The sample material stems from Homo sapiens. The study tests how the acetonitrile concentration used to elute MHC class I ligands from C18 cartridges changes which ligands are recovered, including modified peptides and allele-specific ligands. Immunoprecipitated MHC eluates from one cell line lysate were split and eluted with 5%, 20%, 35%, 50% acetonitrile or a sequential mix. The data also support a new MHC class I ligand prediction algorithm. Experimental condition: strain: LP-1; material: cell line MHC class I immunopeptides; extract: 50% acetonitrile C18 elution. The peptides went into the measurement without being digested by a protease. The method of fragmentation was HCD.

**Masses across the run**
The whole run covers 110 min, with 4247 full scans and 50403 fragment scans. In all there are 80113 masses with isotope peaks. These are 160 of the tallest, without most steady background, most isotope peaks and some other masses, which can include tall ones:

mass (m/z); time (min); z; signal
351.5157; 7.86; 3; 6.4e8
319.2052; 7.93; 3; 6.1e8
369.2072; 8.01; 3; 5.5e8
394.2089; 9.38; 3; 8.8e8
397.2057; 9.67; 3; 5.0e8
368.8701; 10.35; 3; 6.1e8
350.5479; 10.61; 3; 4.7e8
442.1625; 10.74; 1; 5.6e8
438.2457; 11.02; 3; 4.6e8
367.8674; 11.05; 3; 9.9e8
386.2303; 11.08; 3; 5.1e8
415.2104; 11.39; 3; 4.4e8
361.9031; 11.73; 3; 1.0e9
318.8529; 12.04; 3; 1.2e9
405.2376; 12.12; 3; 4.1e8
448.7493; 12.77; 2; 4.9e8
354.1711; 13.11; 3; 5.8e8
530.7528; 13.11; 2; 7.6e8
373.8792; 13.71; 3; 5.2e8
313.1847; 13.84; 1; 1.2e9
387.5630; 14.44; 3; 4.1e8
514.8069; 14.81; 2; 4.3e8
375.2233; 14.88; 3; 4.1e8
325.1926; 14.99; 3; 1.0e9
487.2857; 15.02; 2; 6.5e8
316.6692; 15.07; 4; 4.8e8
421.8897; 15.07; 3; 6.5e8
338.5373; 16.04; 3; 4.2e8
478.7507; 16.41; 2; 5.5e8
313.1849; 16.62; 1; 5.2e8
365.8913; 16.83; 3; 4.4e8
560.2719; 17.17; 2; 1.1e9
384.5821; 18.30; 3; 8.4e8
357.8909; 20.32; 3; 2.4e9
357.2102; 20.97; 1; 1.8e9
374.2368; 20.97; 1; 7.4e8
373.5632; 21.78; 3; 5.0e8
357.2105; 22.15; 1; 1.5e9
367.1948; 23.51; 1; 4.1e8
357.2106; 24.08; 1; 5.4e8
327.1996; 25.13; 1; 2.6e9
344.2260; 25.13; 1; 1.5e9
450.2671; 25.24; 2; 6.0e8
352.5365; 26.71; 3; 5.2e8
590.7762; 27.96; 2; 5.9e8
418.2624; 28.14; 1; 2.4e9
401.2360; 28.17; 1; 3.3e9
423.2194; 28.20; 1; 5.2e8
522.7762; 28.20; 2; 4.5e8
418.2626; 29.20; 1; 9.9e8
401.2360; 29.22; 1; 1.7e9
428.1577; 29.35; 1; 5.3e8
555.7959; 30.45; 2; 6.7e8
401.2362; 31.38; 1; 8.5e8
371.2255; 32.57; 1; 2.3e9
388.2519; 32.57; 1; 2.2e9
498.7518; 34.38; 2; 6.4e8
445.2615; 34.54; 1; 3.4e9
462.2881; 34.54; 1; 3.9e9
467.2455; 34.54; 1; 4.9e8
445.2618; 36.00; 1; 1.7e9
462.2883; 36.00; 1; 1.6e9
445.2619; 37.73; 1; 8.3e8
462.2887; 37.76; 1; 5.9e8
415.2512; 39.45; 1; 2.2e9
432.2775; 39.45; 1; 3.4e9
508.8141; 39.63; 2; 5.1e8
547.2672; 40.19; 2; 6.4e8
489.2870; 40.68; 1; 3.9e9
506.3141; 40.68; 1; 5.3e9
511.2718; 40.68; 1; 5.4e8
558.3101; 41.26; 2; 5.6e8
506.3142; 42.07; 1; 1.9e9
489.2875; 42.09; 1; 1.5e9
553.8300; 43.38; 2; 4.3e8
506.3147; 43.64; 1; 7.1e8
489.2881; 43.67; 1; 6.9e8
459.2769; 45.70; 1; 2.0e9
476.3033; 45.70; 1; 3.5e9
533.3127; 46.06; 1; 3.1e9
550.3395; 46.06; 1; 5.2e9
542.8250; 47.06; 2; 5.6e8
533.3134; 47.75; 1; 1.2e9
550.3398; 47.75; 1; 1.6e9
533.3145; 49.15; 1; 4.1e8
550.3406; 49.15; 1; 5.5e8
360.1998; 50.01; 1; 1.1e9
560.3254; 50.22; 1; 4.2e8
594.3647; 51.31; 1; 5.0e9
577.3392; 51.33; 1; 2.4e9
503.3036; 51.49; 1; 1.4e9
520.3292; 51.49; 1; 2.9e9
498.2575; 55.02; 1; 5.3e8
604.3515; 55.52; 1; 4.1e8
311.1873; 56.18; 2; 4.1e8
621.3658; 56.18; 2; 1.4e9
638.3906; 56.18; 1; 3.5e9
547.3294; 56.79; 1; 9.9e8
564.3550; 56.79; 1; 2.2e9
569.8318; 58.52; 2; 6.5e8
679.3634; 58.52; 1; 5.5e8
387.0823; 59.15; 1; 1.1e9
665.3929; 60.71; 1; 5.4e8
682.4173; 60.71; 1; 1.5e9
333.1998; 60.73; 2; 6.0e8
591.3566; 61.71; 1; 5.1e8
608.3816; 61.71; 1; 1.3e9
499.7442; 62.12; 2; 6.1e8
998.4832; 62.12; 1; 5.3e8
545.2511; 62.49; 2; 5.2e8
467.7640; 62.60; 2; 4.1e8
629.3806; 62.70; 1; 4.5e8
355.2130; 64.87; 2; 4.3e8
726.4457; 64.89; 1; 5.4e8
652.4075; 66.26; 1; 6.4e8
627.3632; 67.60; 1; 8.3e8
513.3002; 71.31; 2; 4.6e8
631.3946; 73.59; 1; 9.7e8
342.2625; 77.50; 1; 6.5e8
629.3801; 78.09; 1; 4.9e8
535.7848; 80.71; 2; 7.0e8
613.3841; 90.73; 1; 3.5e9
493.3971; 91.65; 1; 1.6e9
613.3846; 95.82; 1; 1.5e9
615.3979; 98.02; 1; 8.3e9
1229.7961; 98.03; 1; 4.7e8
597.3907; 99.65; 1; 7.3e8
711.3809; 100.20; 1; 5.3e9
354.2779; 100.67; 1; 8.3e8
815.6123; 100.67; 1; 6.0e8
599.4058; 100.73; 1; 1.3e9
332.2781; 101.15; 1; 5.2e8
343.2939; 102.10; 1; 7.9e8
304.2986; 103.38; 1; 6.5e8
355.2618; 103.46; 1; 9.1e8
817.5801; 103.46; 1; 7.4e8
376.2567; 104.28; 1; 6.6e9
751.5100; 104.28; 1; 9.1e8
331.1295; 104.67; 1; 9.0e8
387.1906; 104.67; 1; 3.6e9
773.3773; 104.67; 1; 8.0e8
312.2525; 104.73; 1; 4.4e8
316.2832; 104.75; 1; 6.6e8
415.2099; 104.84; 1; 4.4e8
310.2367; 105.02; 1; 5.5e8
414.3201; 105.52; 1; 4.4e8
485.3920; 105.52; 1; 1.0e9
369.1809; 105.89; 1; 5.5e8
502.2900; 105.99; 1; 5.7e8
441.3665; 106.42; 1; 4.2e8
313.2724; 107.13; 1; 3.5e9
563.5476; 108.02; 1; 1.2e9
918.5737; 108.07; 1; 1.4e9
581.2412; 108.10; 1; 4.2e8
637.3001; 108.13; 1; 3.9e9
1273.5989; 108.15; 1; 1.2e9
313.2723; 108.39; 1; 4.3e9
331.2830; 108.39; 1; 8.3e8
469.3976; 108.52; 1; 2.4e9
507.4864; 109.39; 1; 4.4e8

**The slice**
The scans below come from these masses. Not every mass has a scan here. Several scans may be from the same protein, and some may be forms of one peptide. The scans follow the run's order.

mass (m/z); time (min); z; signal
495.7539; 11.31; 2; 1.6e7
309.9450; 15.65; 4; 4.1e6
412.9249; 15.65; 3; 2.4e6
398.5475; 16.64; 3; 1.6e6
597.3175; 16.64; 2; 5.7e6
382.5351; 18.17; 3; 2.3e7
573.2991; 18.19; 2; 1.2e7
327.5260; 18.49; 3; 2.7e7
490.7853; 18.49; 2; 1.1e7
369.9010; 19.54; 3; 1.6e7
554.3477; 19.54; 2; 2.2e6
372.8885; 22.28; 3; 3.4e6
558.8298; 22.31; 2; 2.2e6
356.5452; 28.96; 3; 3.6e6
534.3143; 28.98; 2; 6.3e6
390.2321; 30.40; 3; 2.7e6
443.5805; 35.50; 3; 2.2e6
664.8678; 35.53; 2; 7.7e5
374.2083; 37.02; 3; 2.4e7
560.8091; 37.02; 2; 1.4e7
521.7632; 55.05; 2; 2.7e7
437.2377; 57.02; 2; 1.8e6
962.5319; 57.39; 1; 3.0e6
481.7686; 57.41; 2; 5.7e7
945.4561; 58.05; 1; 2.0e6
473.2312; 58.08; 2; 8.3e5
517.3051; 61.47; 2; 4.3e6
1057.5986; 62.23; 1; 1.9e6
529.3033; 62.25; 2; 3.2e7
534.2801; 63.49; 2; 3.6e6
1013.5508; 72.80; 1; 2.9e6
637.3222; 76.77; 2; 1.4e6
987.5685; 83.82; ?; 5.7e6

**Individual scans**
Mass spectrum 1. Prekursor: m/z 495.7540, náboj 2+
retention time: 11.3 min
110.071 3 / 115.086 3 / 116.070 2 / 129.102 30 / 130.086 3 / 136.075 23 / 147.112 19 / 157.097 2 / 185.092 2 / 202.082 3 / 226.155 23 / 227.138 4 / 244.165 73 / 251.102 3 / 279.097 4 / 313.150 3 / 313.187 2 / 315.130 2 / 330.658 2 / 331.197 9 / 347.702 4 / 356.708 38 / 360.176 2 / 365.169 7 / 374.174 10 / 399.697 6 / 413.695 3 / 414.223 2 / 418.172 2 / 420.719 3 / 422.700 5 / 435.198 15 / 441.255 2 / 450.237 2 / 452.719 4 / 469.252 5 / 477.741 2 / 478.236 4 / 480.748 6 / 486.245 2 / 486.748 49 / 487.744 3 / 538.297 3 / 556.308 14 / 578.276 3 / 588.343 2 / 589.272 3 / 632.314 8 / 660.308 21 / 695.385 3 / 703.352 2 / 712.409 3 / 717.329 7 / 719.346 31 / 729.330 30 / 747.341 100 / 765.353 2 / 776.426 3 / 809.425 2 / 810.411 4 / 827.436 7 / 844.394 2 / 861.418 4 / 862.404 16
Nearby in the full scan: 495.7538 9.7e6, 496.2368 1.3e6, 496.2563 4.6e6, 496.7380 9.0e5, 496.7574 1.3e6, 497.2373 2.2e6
Top candidate: YDRPGASPK
Certainty: 0.99
Source protein: Nuclear pore complex protein Nup160 (NUP160, Q12769)
Annotation:
ion	m/z
y1-18	129.102
y1-17	130.086
immonium Y	136.075
y1	147.112
int(SP-28)	157.097
int(SP)	185.092
y2-18	226.155
y2-17	227.138
y2	244.165
a2	251.102
b2	279.097
int(PGAS)	313.150
y3-18	313.187
b6(2+)	330.658
y3	331.197
y7-18(2+)	347.702
y7(2+)	356.708
b7-18(2+)	365.169
b7(2+)	374.174
b8-18(2+)	413.695
y8(2+)	414.223
b3-17	418.172
b8(2+)	422.700
b3	435.198
p-18(2+)	486.748
y6-18	538.297
y6	556.308
b5	589.272
a6	632.314
b6	660.308
y7-17	695.385
y7	712.409
a7	719.346
b7-18	729.330
b7	747.341
y8-18	809.425
y8-17	810.411
y8	827.436
b8	844.394

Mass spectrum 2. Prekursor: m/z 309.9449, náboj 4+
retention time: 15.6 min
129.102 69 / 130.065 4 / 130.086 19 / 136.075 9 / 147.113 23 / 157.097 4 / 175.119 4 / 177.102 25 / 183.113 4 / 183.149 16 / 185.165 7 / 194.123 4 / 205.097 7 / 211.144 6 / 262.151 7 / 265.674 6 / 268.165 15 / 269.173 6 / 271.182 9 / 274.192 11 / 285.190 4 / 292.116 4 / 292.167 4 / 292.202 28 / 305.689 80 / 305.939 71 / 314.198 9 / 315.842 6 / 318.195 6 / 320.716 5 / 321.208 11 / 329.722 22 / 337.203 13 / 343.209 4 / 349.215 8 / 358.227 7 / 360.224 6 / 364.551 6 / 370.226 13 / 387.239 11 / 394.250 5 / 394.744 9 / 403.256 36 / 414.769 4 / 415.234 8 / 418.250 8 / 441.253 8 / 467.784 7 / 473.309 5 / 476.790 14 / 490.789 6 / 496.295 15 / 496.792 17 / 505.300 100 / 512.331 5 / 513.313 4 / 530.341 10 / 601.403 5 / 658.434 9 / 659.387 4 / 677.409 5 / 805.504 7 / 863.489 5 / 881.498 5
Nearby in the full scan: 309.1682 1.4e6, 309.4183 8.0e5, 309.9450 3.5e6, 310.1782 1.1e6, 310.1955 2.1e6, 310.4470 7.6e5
Top candidate: KVGFFKRNLK
Certainty: 0.99
Source protein: Integrin alpha-L (ITGAL, P20701)
Annotation:
ion	m/z
y1-18	129.102
y1-17	130.086
y1	147.113
int(VG)	157.097
int(GF-28)	177.102
int(GF)	205.097
b2-17	211.144
y4(2+)	265.674
b3-17	268.165
y6(3+)	269.173
b3	285.190
p-17(4+)	305.689
p-17(4+)+i	305.939
y7(3+)	318.195
y5-17(2+)	321.208
y5(2+)	329.722
y8(3+)	337.203
y9(3+)	370.226
y6-17(2+)	394.744
y6(2+)	403.256
b4-17	415.234
y7(2+)	476.790
y8-17(2+)	496.792
y8(2+)	505.300
y4-18	512.331
y4-17	513.313
y4	530.341
y5	658.434
y6	805.504

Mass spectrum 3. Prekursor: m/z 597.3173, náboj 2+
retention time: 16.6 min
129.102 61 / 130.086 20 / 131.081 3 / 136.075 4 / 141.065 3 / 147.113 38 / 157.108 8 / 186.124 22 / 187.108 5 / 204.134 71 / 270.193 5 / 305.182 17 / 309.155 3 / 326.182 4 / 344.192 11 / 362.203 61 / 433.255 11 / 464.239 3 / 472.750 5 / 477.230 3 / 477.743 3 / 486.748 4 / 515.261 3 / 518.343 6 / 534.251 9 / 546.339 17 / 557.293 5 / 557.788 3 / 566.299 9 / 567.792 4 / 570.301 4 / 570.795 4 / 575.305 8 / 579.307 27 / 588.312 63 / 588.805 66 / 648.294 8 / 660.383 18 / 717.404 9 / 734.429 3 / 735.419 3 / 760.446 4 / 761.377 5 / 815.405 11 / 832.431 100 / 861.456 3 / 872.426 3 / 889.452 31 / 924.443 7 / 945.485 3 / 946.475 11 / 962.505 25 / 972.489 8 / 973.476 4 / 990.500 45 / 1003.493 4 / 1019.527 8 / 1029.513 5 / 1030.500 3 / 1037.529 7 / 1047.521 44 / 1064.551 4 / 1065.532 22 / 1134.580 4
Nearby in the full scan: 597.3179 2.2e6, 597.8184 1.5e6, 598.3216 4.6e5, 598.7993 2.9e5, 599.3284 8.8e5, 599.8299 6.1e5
Top candidate: RLYLNGDGTGK
Certainty: 0.99
Source protein: TNF receptor-associated factor 1 (TRAF1, Q13077)
Annotation:
ion	m/z
y1-18	129.102
y1-17	130.086
immonium Y	136.075
y1	147.113
y2-18	186.124
y2-17	187.108
y2	204.134
b2	270.193
y3	305.182
y4-18	344.192
y4	362.203
b3	433.255
y5	477.230
b9-18(2+)	486.748
b10-18(2+)	515.261
a4	518.343
y6	534.251
b4	546.339
p-18(2+)	588.312
p-17(2+)	588.805
y7	648.294
b5	660.383
b6	717.404
y8	761.377
b7-17	815.405
b7	832.431
a8	861.456
b8-17	872.426
b8	889.452
y9	924.443
a9	962.505
b9-18	972.489
b9-17	973.476
b9	990.500
a10	1019.527
b10-18	1029.513
b10-17	1030.500
y10	1037.529
b10	1047.521

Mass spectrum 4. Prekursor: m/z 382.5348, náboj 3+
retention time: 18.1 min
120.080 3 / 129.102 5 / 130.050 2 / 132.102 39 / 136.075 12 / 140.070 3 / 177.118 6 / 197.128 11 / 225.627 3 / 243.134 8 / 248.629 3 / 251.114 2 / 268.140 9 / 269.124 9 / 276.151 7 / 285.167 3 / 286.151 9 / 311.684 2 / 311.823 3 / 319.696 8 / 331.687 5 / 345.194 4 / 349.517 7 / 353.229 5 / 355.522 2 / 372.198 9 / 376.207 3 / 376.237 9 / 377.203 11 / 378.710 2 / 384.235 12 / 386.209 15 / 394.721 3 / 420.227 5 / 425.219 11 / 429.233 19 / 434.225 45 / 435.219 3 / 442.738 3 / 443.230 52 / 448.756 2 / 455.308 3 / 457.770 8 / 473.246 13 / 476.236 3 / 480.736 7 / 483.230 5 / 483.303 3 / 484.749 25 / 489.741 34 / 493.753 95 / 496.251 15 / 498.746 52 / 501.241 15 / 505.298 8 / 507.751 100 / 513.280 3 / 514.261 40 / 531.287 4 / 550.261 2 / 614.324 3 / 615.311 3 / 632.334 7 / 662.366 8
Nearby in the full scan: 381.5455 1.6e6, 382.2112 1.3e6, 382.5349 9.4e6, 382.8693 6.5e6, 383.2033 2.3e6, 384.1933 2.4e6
Top candidate: ERIDTRNEL
Certainty: 0.99
Source protein: Endoplasmic reticulum chaperone BiP (HSPA5, P11021)
Annotation:
ion	m/z
y1	132.102
y2-18	243.134
b4-18(2+)	248.629
b2-18	268.140
b2-17	269.124
b2	286.151
int(TRN)	372.198
b6-18(2+)	377.203
b6(2+)	386.209
b7-18(2+)	434.225
b7(2+)	443.230
b4-18	496.251
b8-18(2+)	498.746
int(TRNE)	501.241
b8(2+)	507.751
y4-18	513.280
b4	514.261
y4	531.287
y5-18	614.324
b5	615.311
y5	632.334

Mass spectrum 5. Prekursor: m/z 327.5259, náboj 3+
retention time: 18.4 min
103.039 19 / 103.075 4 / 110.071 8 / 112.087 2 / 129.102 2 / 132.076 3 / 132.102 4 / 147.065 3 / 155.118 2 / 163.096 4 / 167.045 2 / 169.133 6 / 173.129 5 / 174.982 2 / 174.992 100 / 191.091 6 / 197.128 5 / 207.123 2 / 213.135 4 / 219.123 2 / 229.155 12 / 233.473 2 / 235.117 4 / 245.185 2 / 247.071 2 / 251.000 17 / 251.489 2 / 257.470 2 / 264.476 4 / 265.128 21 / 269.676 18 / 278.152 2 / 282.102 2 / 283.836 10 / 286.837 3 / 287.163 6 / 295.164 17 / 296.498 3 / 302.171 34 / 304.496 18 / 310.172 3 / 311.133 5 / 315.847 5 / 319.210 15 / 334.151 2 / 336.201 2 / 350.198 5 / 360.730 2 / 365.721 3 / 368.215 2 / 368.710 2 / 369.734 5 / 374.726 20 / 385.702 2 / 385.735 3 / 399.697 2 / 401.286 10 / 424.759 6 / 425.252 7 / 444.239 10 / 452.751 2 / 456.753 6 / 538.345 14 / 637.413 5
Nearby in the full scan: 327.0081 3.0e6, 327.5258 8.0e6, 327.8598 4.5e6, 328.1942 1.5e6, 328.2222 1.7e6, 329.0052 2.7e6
Top candidate: NQTVHRLL
Certainty: 0.99
Source protein: Nuclear pore complex protein Nup160 (NUP160, Q12769)
Annotation:
ion	m/z
immonium H	110.071
immonium R-17	112.087
y1	132.102
y2	245.185
y4(2+)	269.676
y5(2+)	319.210
y6-18(2+)	360.730
y6(2+)	369.734
y3	401.286
y7-18(2+)	424.759
y7-17(2+)	425.252
y4	538.345
y5	637.413

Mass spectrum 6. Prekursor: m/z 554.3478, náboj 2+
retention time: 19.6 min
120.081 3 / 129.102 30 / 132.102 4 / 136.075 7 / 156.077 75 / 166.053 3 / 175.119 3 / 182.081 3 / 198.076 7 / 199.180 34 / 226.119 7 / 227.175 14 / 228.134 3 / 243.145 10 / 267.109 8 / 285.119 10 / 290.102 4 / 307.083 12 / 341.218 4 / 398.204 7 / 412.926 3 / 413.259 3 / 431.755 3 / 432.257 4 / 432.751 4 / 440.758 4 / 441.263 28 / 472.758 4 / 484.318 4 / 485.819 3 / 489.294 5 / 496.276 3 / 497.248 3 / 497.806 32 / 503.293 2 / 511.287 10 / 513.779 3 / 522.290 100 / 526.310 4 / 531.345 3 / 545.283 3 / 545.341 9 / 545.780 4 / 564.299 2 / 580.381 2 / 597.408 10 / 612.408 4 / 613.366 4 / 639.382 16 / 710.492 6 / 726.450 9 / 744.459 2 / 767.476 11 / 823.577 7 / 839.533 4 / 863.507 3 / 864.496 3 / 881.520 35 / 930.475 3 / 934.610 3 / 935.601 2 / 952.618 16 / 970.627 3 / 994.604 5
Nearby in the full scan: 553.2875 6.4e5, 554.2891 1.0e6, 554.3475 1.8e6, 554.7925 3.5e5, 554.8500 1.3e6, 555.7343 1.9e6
Top candidate: ILNKKLLEH
Certainty: 0.99
Source protein: Microtubule cross-linking factor 1 (MTCL1, Q9Y4B5)
Annotation:
ion	m/z
y1	156.077
a2	199.180
b2	227.175
int(LN)	228.134
int(NK)	243.145
y2-18	267.109
y2	285.119
b3	341.218
y3	398.204
y7-18(2+)	432.257
y7-17(2+)	432.751
y7(2+)	441.263
y8-17(2+)	489.294
y8(2+)	497.806
y4	511.287
p-18(2+)	545.341
b5-17	580.381
b5	597.408
y5	639.382
b6	710.492
y6	767.476
b7	823.577
y7-18	863.507
y7-17	864.496
y7	881.520
b8-18	934.610
b8	952.618
y8	994.604

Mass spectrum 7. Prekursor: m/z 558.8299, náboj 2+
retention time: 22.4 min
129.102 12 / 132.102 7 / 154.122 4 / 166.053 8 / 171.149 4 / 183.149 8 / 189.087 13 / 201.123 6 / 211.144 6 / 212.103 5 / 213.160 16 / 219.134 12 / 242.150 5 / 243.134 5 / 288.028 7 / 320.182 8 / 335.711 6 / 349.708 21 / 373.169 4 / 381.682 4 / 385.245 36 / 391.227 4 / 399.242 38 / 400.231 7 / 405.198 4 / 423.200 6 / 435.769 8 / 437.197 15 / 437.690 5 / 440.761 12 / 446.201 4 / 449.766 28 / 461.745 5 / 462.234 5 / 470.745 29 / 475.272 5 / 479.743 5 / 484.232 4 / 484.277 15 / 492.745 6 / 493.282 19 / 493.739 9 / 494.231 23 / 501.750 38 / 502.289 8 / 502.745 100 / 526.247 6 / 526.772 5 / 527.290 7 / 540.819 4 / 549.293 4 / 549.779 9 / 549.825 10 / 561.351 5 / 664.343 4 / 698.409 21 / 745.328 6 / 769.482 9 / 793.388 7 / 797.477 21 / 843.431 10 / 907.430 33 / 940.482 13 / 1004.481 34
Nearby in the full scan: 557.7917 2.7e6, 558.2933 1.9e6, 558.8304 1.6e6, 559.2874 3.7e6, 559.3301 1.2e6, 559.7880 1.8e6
Top candidate: KRYLHVTSL
Certainty: 0.99
Source protein: Cullin-7 (CUL7, Q14999)
Annotation:
ion	m/z
y1	132.102
y2-18	201.123
y2	219.134
y3	320.182
b5(2+)	349.708
b6(2+)	399.242
b7-18(2+)	440.761
b7(2+)	449.766
b8-18(2+)	484.277
b8(2+)	493.282
p-18(2+)	549.825
b4	561.351
b5	698.409
a6	769.482
b6	797.477
Likely interfering peptide: IPNERTM[Oxidation]QL, 2+, precursor 559.29. Ions: b2 211.144, y5 664.343, y6 793.388, y7 907.430, y8 1004.481

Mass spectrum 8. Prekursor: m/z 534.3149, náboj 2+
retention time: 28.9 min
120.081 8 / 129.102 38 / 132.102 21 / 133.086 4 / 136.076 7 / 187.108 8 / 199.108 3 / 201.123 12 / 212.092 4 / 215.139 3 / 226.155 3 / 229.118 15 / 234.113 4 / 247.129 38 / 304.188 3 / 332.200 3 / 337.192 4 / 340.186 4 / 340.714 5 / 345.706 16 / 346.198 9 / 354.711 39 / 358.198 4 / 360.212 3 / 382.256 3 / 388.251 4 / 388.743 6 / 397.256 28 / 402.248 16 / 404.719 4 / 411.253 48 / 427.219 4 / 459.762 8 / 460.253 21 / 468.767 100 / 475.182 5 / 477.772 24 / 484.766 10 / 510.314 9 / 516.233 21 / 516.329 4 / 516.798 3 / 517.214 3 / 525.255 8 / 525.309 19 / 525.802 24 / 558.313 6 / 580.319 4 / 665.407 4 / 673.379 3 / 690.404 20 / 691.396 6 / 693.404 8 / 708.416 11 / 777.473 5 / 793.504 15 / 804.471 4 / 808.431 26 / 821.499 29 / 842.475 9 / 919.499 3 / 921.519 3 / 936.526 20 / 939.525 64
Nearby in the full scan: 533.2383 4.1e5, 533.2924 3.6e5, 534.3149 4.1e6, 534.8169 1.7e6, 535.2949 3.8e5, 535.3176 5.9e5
Top candidate: KPRQPTIDL
Certainty: 0.99
Source protein: BRCA2-interacting transcriptional repressor EMSY (EMSY, Q7Z589)
Annotation:
ion	m/z
y1	132.102
int(PT)	199.108
int(TI)	215.139
b2	226.155
y2-18	229.118
y2	247.129
b5(2+)	304.188
b6-18(2+)	345.706
b6-17(2+)	346.198
b6(2+)	354.711
y3	360.212
b3	382.256
b7-18(2+)	402.248
b7(2+)	411.253
int(PTID)	427.219
b8-18(2+)	459.762
b8-17(2+)	460.253
b8(2+)	468.767
b4	510.314
p-18(2+)	525.309
p-17(2+)	525.802
y5	558.313
int(PRQPT)	580.319
b6-18	690.404
int(PRQPTI)	693.404
b6	708.416
a7	793.504
b7-17	804.471
b7	821.499
y7	842.475
b8-17	919.499
y8-18	921.519
b8	936.526
y8	939.525

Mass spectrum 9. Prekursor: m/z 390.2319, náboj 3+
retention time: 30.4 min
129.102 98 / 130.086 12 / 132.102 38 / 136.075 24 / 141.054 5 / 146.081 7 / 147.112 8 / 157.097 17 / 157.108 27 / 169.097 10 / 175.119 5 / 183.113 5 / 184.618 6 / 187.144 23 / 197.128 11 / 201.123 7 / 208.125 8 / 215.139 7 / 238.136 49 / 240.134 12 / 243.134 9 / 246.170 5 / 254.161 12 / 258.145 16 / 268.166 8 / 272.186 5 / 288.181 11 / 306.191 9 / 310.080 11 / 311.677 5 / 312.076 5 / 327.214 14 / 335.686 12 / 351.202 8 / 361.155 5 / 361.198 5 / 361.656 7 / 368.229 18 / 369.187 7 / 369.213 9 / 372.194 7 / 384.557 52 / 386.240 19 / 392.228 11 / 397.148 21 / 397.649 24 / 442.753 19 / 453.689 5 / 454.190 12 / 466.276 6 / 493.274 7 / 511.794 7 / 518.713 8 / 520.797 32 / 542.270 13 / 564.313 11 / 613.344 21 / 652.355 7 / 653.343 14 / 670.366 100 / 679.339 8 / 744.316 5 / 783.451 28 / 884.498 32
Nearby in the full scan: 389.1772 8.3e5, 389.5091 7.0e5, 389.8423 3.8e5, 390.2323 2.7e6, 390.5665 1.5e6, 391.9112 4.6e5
Top candidate: KGVTLGFRYK
Certainty: 0.99
Source protein: Large ribosomal subunit protein uL6 (RPL9, P32969)
Annotation:
ion	m/z
y1-18	129.102
y1-17	130.086
immonium Y	136.075
y1	147.112
int(GV)	157.097
b2-17	169.097
int(VT-18)	183.113
b4-18(2+)	184.618
int(TL-28)	187.144
int(TL-18)	197.128
int(VT)	201.123
int(TL)	215.139
int(GVT-18)	240.134
int(GVT)	258.145
b3-17	268.166
y5(2+)	335.686
int(GFR)	361.198
b4-18	368.229
b4-17	369.213
p-17(3+)	384.557
b4	386.240
y6(2+)	392.228
y7(2+)	442.753
y3	466.276
b9(2+)	511.794
y9(2+)	520.797
y4	613.344
y5-17	653.343
y5	670.366
y6	783.451
y7	884.498

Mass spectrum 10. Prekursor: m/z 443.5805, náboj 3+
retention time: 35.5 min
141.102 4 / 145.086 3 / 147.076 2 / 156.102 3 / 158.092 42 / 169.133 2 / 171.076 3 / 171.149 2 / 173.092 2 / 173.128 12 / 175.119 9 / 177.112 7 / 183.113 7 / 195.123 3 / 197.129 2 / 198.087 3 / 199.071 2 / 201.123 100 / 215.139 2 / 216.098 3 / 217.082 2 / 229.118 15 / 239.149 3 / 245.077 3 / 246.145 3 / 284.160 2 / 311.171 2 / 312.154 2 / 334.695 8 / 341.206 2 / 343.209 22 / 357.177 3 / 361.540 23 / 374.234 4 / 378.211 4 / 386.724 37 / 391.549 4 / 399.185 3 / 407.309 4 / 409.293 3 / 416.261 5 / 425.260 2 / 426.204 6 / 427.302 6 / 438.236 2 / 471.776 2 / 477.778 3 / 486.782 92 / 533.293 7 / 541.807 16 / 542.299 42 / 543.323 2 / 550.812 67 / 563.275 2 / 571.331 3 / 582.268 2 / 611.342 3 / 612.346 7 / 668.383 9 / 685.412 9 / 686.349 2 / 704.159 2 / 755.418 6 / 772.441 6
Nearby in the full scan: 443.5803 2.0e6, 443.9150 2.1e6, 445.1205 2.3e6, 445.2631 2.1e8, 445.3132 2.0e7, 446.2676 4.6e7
Top candidate: DLQSISPGSRLR
Certainty: 0.90
Source protein: TNF receptor-associated factor 1 (TRAF1, Q13077)
Annotation:
ion	m/z
y1-17	158.092
y1	175.119
int(QS-18)	198.087
a2	201.123
int(QS)	216.098
b2	229.118
y6-17(2+)	334.695
y6(2+)	343.209
b3	357.177
y7-17(2+)	378.211
y7(2+)	386.724
y9-18(2+)	477.778
y9(2+)	486.782
y10-18(2+)	541.807
y10-17(2+)	542.299
y10(2+)	550.812
y5-17	571.331
y6-17	668.383
y6	685.412
y7-17	755.418
y7	772.441

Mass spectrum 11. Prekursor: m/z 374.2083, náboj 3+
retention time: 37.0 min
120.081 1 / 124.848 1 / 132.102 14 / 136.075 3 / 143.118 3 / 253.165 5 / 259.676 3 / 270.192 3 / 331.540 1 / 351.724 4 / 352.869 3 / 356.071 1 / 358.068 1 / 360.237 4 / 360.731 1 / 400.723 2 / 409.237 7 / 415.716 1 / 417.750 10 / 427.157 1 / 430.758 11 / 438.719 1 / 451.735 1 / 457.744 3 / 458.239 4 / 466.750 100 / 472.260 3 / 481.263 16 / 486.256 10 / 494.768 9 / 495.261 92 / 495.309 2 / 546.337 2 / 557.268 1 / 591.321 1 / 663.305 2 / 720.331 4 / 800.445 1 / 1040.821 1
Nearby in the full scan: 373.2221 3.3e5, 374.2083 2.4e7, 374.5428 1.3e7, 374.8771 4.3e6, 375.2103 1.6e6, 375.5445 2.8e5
Top candidate: LRYLRDDGL
Certainty: 0.99
Source protein: Kelch-like protein 21 (KLHL21, Q9UJP4)
Annotation:
ion	m/z
y1	132.102
immonium Y	136.075
b2-17	253.165
b2	270.192
b5(2+)	351.724
b6-17(2+)	400.723
b6(2+)	409.237
b7-18(2+)	457.744
b7-17(2+)	458.239
b7(2+)	466.750
b8-18(2+)	486.256
b8(2+)	495.261
b4	546.337
y5-18	557.268
b6-17	800.445

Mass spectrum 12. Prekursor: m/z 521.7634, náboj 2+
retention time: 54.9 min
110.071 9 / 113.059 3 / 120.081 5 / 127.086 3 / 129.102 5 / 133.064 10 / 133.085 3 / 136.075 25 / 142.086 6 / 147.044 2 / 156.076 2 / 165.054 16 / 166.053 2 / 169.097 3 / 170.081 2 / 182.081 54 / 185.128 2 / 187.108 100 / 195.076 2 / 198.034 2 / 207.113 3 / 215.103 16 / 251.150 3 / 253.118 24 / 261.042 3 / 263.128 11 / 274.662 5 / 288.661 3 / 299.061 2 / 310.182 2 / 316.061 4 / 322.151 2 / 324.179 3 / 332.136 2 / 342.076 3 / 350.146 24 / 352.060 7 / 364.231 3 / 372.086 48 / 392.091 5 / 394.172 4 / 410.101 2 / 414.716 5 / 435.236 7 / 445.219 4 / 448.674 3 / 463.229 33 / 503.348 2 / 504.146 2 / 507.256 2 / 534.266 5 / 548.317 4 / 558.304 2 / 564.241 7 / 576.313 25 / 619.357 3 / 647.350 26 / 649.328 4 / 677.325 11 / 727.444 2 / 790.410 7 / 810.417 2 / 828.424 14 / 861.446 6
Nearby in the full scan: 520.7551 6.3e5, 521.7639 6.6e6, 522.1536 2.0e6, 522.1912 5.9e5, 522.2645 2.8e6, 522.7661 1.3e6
Top candidate: DVPDHIIAY
Certainty: 0.99
Source protein: Sickle tail protein homolog (KIAA1217, Q5T5P2)
Annotation:
ion	m/z
immonium H	110.071
immonium Y	136.075
y1	182.081
int(IA)	185.128
a2	187.108
b2	215.103
int(HI)	251.150
y2	253.118
int(PDH)	350.146
int(HII)	364.231
y7(2+)	414.716
int(PDHI)	463.229
b5	564.241
int(PDHII)	576.313
int(PDHIIA)	647.350
a6	649.328
b6	677.325
b7	790.410
y7-18	810.417
y7	828.424
b8	861.446

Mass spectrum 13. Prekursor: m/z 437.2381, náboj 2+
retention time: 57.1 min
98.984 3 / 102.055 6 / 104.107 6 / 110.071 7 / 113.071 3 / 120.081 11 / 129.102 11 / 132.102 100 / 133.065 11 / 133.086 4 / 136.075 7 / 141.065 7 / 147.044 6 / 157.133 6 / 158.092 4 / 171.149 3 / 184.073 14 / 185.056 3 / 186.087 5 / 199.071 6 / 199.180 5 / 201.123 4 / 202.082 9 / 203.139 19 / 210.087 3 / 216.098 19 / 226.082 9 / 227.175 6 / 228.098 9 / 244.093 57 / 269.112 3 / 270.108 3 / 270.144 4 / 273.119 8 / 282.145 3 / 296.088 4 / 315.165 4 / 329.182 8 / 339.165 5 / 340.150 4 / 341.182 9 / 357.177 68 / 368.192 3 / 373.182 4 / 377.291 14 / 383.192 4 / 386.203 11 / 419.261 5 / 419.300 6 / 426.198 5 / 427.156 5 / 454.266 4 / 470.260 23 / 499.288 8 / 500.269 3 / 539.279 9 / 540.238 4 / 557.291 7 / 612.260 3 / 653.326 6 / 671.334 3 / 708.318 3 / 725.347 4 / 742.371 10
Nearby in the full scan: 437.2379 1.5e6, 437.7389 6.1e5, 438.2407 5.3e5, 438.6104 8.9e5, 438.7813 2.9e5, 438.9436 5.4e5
Top candidate: NEILSNAL
Certainty: 0.99
Source protein: Heterogeneous nuclear ribonucleoprotein M (HNRNPM, P52272)
Annotation:
ion	m/z
immonium E	102.055
y1	132.102
int(NA-28)	158.092
int(SN-18)	184.073
int(NA)	186.087
int(IL-28)	199.180
int(LS)	201.123
int(SN)	202.082
y2	203.139
a2	216.098
b2-18	226.082
int(IL)	227.175
b2	244.093
int(SNA)	273.119
int(LSN)	315.165
a3	329.182
b3-18	339.165
b3-17	340.150
b3	357.177
y4-18	386.203
b4	470.260
y5-18	499.288
y5-17	500.269
b5-18	539.279
b5	557.291
b6-18	653.326
b6	671.334
b7-17	725.347
b7	742.371

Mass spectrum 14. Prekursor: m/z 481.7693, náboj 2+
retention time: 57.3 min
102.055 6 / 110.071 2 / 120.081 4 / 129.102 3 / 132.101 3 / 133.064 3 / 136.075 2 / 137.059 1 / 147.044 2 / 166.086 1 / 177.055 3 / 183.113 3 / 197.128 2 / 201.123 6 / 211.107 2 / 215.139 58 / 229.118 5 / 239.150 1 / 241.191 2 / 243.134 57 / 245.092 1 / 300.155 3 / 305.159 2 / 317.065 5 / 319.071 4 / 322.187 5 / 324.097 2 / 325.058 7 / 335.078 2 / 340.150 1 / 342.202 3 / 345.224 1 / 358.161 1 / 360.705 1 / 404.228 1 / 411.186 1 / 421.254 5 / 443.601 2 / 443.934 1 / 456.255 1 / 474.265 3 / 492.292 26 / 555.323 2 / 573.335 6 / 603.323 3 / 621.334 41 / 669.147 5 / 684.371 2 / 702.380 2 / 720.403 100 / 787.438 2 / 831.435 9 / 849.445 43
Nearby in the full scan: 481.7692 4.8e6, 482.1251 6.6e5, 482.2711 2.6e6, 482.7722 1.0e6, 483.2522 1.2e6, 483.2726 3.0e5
Top candidate: IEVEAVRF
Certainty: 0.99
Source protein: Sickle tail protein homolog (KIAA1217, Q5T5P2)
Annotation:
ion	m/z
immonium E	102.055
immonium F	120.081
y1	166.086
int(EV-28)	201.123
int(EV-18)	211.107
a2	215.139
int(EV)	229.118
b2	243.134
int(VEA)	300.155
y2-17	305.159
y2	322.187
int(EVE-18)	340.150
b3	342.202
int(EVE)	358.161
y6(2+)	360.705
y3-17	404.228
y3	421.254
int(EAVR)	456.255
y4	492.292
y5-18	603.323
y5	621.334
y6	720.403
y7-18	831.435
y7	849.445

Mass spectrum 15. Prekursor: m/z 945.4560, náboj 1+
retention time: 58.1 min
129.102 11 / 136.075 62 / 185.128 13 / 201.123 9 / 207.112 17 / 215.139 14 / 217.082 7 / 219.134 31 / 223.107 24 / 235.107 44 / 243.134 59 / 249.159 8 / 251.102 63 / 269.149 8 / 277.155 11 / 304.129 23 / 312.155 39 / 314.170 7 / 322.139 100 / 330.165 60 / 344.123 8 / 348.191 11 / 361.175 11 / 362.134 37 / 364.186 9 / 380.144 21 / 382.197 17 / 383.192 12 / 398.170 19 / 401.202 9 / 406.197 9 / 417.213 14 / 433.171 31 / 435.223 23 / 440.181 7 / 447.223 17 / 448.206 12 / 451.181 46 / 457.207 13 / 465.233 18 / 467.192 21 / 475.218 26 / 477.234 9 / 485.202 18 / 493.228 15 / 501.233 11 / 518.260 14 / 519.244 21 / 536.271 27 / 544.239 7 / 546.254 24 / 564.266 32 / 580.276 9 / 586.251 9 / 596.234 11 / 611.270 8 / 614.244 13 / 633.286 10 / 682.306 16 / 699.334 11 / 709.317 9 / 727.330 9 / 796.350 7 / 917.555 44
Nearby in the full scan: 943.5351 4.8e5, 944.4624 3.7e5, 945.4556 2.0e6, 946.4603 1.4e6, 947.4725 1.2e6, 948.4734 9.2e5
Top candidate: LESYAYSL
Certainty: 0.99
Source protein: Endoplasmic reticulum chaperone BiP (HSPA5, P11021)
Annotation:
ion	m/z
immonium Y	136.075
y2-18	201.123
a2	215.139
y2	219.134
b2	243.134
int(SYA-18)	304.129
int(SYA)	322.139
b3	330.165
int(ESY-18)	362.134
y3-18	364.186
int(ESY)	380.144
y3	382.197
int(YAY)	398.170
y4-18	435.223
int(ESYA)	451.181
a4	465.233
b4-18	475.218
int(SYAY)	485.202
b4	493.228
a5	536.271
b5-18	546.254
b5	564.266
a6	699.334
b6-18	709.317
b6	727.330
b7-18	796.350

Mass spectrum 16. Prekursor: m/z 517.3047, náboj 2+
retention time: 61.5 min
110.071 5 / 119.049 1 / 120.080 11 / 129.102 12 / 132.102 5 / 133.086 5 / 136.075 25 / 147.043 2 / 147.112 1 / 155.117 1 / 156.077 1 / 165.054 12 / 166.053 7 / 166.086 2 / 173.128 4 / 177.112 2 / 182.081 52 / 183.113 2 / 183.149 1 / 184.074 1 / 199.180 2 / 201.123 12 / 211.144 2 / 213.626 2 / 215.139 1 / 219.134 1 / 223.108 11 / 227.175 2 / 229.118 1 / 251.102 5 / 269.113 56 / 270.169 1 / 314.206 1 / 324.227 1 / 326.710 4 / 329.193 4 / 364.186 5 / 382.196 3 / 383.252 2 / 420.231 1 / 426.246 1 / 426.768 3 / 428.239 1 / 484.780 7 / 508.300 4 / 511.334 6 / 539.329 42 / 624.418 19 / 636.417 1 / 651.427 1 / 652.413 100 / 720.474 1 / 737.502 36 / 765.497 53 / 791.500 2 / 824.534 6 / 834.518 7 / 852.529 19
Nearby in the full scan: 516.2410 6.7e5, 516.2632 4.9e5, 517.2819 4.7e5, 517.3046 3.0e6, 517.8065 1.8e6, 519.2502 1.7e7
Top candidate: RTAPLLLSY
Certainty: 0.99
Source protein: Nuclear pore complex protein Nup160 (NUP160, Q12769)
Annotation:
ion	m/z
immonium Y	136.075
int(LS-28)	173.128
y1	182.081
int(LS-18)	183.113
int(PL-28)	183.149
int(LL-28)	199.180
int(LS)	201.123
int(PL)	211.144
b4(2+)	213.626
int(LL)	227.175
y2-18	251.102
y2	269.113
b5(2+)	270.169
int(LLS)	314.206
int(PLL)	324.227
b6(2+)	326.710
b3	329.193
y3-18	364.186
y3	382.196
b7(2+)	383.252
b4	426.246
b8(2+)	426.768
p-18(2+)	508.300
a5	511.334
b5	539.329
a6	624.418
b6	652.413
a7	737.502
b7	765.497
a8	824.534
b8-18	834.518
b8	852.529

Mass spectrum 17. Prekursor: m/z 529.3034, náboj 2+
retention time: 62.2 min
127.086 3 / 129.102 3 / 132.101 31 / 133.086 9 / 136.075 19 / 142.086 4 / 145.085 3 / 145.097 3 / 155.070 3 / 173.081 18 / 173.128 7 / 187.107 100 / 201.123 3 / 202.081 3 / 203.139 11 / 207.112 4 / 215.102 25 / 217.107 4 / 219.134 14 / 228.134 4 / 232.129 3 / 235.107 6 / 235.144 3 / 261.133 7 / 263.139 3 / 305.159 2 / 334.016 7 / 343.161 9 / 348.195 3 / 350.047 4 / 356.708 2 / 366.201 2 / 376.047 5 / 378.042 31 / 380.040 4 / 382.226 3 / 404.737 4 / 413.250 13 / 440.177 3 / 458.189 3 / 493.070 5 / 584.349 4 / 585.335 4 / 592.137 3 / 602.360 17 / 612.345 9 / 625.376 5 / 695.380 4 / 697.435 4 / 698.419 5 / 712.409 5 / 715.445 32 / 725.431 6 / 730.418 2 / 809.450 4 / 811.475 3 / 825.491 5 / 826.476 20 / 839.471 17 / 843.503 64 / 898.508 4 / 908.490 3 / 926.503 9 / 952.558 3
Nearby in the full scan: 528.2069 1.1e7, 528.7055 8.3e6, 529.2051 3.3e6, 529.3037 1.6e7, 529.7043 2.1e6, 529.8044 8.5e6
Top candidate: DVQLRLNSI
Certainty: 0.99
Source protein: Serine/threonine-protein phosphatase 2A 65 kDa regulatory subunit A alpha isoform (PPP2R1A, P30153) (or a close relative)
Annotation:
ion	m/z
y1	132.101
a2	187.107
y2-18	201.123
int(NS)	202.081
b2	215.102
y2	219.134
int(VQ)	228.134
b3	343.161
y7-18(2+)	413.250
y5-18	584.349
y5-17	585.335
y5	602.360
b5	612.345
y6-18	697.435
y6-17	698.419
y6	715.445
b6	725.431
a7	811.475
y7-18	825.491
y7-17	826.476
b7	839.471
y7	843.503
a8	898.508
b8-18	908.490
b8	926.503

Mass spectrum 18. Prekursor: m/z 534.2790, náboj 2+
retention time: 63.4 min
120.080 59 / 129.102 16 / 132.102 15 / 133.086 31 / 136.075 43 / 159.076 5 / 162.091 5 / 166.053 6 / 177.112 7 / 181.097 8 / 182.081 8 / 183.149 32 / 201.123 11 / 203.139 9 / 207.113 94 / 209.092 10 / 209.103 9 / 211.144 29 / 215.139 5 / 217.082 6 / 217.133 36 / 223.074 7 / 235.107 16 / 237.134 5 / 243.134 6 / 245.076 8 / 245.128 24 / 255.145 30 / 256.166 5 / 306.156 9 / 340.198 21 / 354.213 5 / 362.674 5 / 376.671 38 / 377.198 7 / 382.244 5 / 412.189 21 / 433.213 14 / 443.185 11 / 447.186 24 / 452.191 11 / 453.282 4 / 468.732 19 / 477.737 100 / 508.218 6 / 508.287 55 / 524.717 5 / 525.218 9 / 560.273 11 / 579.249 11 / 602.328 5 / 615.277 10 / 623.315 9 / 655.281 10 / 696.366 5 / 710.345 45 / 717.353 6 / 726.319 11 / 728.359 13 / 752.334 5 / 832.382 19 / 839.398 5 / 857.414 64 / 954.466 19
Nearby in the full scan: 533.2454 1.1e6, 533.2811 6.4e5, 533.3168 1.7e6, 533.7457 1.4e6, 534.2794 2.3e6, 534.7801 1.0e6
Top candidate: LPFSDPAHAL
Certainty: 0.99
Source protein: Kelch-like protein 21 (KLHL21, Q9UJP4)
Annotation:
ion	m/z
immonium F	120.080
y1	132.102
a2	183.149
y2	203.139
int(FS-28)	207.113
int(AH)	209.103
b2	211.144
int(PF-28)	217.133
int(FS)	235.107
int(PF)	245.128
int(PAH)	306.156
y3	340.198
b8(2+)	433.213
int(PFSD)	447.186
b9(2+)	468.732
y9(2+)	477.737
y5	508.287
b5	560.273
int(PFSDPA)	615.277
y6	623.315
y7	710.345
b7	728.359
y8-18	839.398
y8	857.414
y9	954.466

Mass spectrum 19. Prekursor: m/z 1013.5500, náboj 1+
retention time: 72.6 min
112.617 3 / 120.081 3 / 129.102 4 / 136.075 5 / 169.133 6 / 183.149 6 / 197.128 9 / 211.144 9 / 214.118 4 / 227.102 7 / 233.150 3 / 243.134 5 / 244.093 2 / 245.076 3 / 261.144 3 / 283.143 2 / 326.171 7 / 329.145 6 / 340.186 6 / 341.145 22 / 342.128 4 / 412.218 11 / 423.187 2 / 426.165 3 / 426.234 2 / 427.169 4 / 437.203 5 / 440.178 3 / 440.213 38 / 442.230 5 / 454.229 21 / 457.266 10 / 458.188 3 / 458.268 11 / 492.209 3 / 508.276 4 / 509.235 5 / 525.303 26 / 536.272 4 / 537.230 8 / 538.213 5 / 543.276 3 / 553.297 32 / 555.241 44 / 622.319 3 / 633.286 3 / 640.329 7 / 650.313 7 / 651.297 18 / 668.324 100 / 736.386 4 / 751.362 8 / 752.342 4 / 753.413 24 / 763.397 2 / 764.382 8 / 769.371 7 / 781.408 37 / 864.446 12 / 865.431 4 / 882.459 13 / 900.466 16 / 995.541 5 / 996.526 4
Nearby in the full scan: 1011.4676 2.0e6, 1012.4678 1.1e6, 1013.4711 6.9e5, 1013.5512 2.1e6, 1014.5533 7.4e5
Top candidate: IPENVDITL
Certainty: 0.99
Source protein: Large ribosomal subunit protein uL6 (RPL9, P32969)
Annotation:
ion	m/z
a2	183.149
b2	211.144
int(NV)	214.118
int(PE)	227.102
y2	233.150
int(EN)	244.093
int(NVD)	329.145
b3	340.186
int(PEN)	341.145
a4	426.234
b4-17	437.203
int(PENV)	440.213
int(NVDI)	442.230
b4	454.229
int(ENVD)	458.188
a5	525.303
b5-17	536.272
b5	553.297
int(PENVD)	555.241
a6	640.329
b6-18	650.313
b6-17	651.297
b6	668.324
a7	753.413
b7-18	763.397
b7-17	764.382
b7	781.408
b8-18	864.446
b8-17	865.431
b8	882.459
y8	900.466
p-18	995.541
p-17	996.526

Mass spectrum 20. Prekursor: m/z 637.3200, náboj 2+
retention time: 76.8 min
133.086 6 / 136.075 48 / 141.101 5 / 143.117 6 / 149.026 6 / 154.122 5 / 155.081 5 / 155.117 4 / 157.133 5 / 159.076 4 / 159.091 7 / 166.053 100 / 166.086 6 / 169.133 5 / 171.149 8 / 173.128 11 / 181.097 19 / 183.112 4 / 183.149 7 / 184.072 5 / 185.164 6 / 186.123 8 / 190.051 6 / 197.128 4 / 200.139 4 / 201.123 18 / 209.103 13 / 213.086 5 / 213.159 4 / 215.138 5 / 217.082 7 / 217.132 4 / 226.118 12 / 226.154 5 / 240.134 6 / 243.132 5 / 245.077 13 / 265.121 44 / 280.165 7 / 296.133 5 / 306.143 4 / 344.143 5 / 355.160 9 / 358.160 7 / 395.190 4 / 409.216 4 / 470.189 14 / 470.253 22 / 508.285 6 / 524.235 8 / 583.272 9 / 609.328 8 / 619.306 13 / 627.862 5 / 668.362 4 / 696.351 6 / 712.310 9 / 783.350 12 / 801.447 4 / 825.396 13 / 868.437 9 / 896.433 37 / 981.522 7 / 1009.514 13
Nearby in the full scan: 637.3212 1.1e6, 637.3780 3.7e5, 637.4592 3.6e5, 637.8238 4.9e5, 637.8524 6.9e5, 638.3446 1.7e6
Top candidate: LPQEDLEALVM[Oxidation]
Certainty: 0.99
Source protein: Serine/threonine-protein phosphatase 2A 65 kDa regulatory subunit A alpha isoform (PPP2R1A, P30153)
Annotation:
ion	m/z
y1	166.053
a2	183.149
y2-64	201.123
y2	265.121
int(PQE)	355.160
int(EDL)	358.160
int(PQED)	470.189
b5	583.272
a6	668.362
b6	696.351
int(PQEDLE)	712.310
b7	825.396
a8	868.437
b8	896.433
a9	981.522
b9	1009.514

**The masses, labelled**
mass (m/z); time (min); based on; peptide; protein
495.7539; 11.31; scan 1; YDRPGASPK; NUP160
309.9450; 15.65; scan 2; KVGFFKRNLK; ITGAL
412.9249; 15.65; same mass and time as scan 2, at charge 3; KVGFFKRNLK; ITGAL
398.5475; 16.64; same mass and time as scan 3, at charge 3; RLYLNGDGTGK; TRAF1
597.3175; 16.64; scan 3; RLYLNGDGTGK; TRAF1
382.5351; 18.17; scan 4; ERIDTRNEL; HSPA5
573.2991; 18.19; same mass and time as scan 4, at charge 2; ERIDTRNEL; HSPA5
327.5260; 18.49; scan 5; NQTVHRLL; NUP160
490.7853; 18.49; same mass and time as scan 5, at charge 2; NQTVHRLL; NUP160
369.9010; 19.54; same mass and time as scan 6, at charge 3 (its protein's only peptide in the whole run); ILNKKLLEH; MTCL1 (rests on one peptide)
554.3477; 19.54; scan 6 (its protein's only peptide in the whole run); ILNKKLLEH; MTCL1 (rests on one peptide)
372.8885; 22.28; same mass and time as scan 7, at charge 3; KRYLHVTSL; CUL7
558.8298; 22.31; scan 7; KRYLHVTSL; CUL7
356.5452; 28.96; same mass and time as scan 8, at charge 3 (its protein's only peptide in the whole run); KPRQPTIDL; EMSY (rests on one peptide)
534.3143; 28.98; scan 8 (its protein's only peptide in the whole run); KPRQPTIDL; EMSY (rests on one peptide)
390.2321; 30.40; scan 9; KGVTLGFRYK; RPL9
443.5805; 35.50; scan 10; DLQSISPGSRLR; TRAF1
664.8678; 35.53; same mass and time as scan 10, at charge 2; DLQSISPGSRLR; TRAF1
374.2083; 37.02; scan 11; LRYLRDDGL; KLHL21
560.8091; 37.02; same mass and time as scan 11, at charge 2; LRYLRDDGL; KLHL21
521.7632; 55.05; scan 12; DVPDHIIAY; KIAA1217
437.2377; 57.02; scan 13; NEILSNAL; HNRNPM
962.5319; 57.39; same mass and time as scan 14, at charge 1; IEVEAVRF; KIAA1217
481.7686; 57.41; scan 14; IEVEAVRF; KIAA1217
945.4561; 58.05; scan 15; LESYAYSL; HSPA5
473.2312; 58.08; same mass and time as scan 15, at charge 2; LESYAYSL; HSPA5
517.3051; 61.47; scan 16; RTAPLLLSY; NUP160
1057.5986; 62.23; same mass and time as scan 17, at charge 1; DVQLRLNSI; PPP2R1A (or a close relative)
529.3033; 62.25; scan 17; DVQLRLNSI; PPP2R1A (or a close relative)
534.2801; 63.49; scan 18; LPFSDPAHAL; KLHL21
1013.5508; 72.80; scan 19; IPENVDITL; RPL9
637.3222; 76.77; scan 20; LPQEDLEALVM[Oxidation]; PPP2R1A
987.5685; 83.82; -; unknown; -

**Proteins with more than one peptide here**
- Scans 1, 5 and 16: 3 peptides of Nuclear pore complex protein Nup160 (NUP160, Q12769). These scans cover residues 158-165, 765-773 and 1151-1159 of its 1436 residues.
- Scans 3 and 10: 2 peptides of TNF receptor-associated factor 1 (TRAF1, Q13077). These scans cover residues 61-72 and 308-318 of its 416 residues.
- Scans 4 and 15: 2 peptides of Endoplasmic reticulum chaperone BiP (HSPA5, P11021). These scans cover residues 557-572 of its 654 residues.
- Scans 9 and 19: 2 peptides of Large ribosomal subunit protein uL6 (RPL9, P32969). These scans cover residues 12-20 and 82-91 of its 192 residues.
- Scans 11 and 18: 2 peptides of Kelch-like protein 21 (KLHL21, Q9UJP4). These scans cover residues 10-19 and 182-190 of its 597 residues.
- Scans 12 and 14: 2 peptides of Sickle tail protein homolog (KIAA1217, Q5T5P2). These scans cover residues 416-424 and 785-792 of its 1943 residues.
- Scans 17 and 20: 2 peptides of Serine/threonine-protein phosphatase 2A 65 kDa regulatory subunit A alpha isoform (PPP2R1A, P30153). These scans cover residues 24-32 and 235-245 of its 589 residues. 1 of the peptides could also come from a close relative.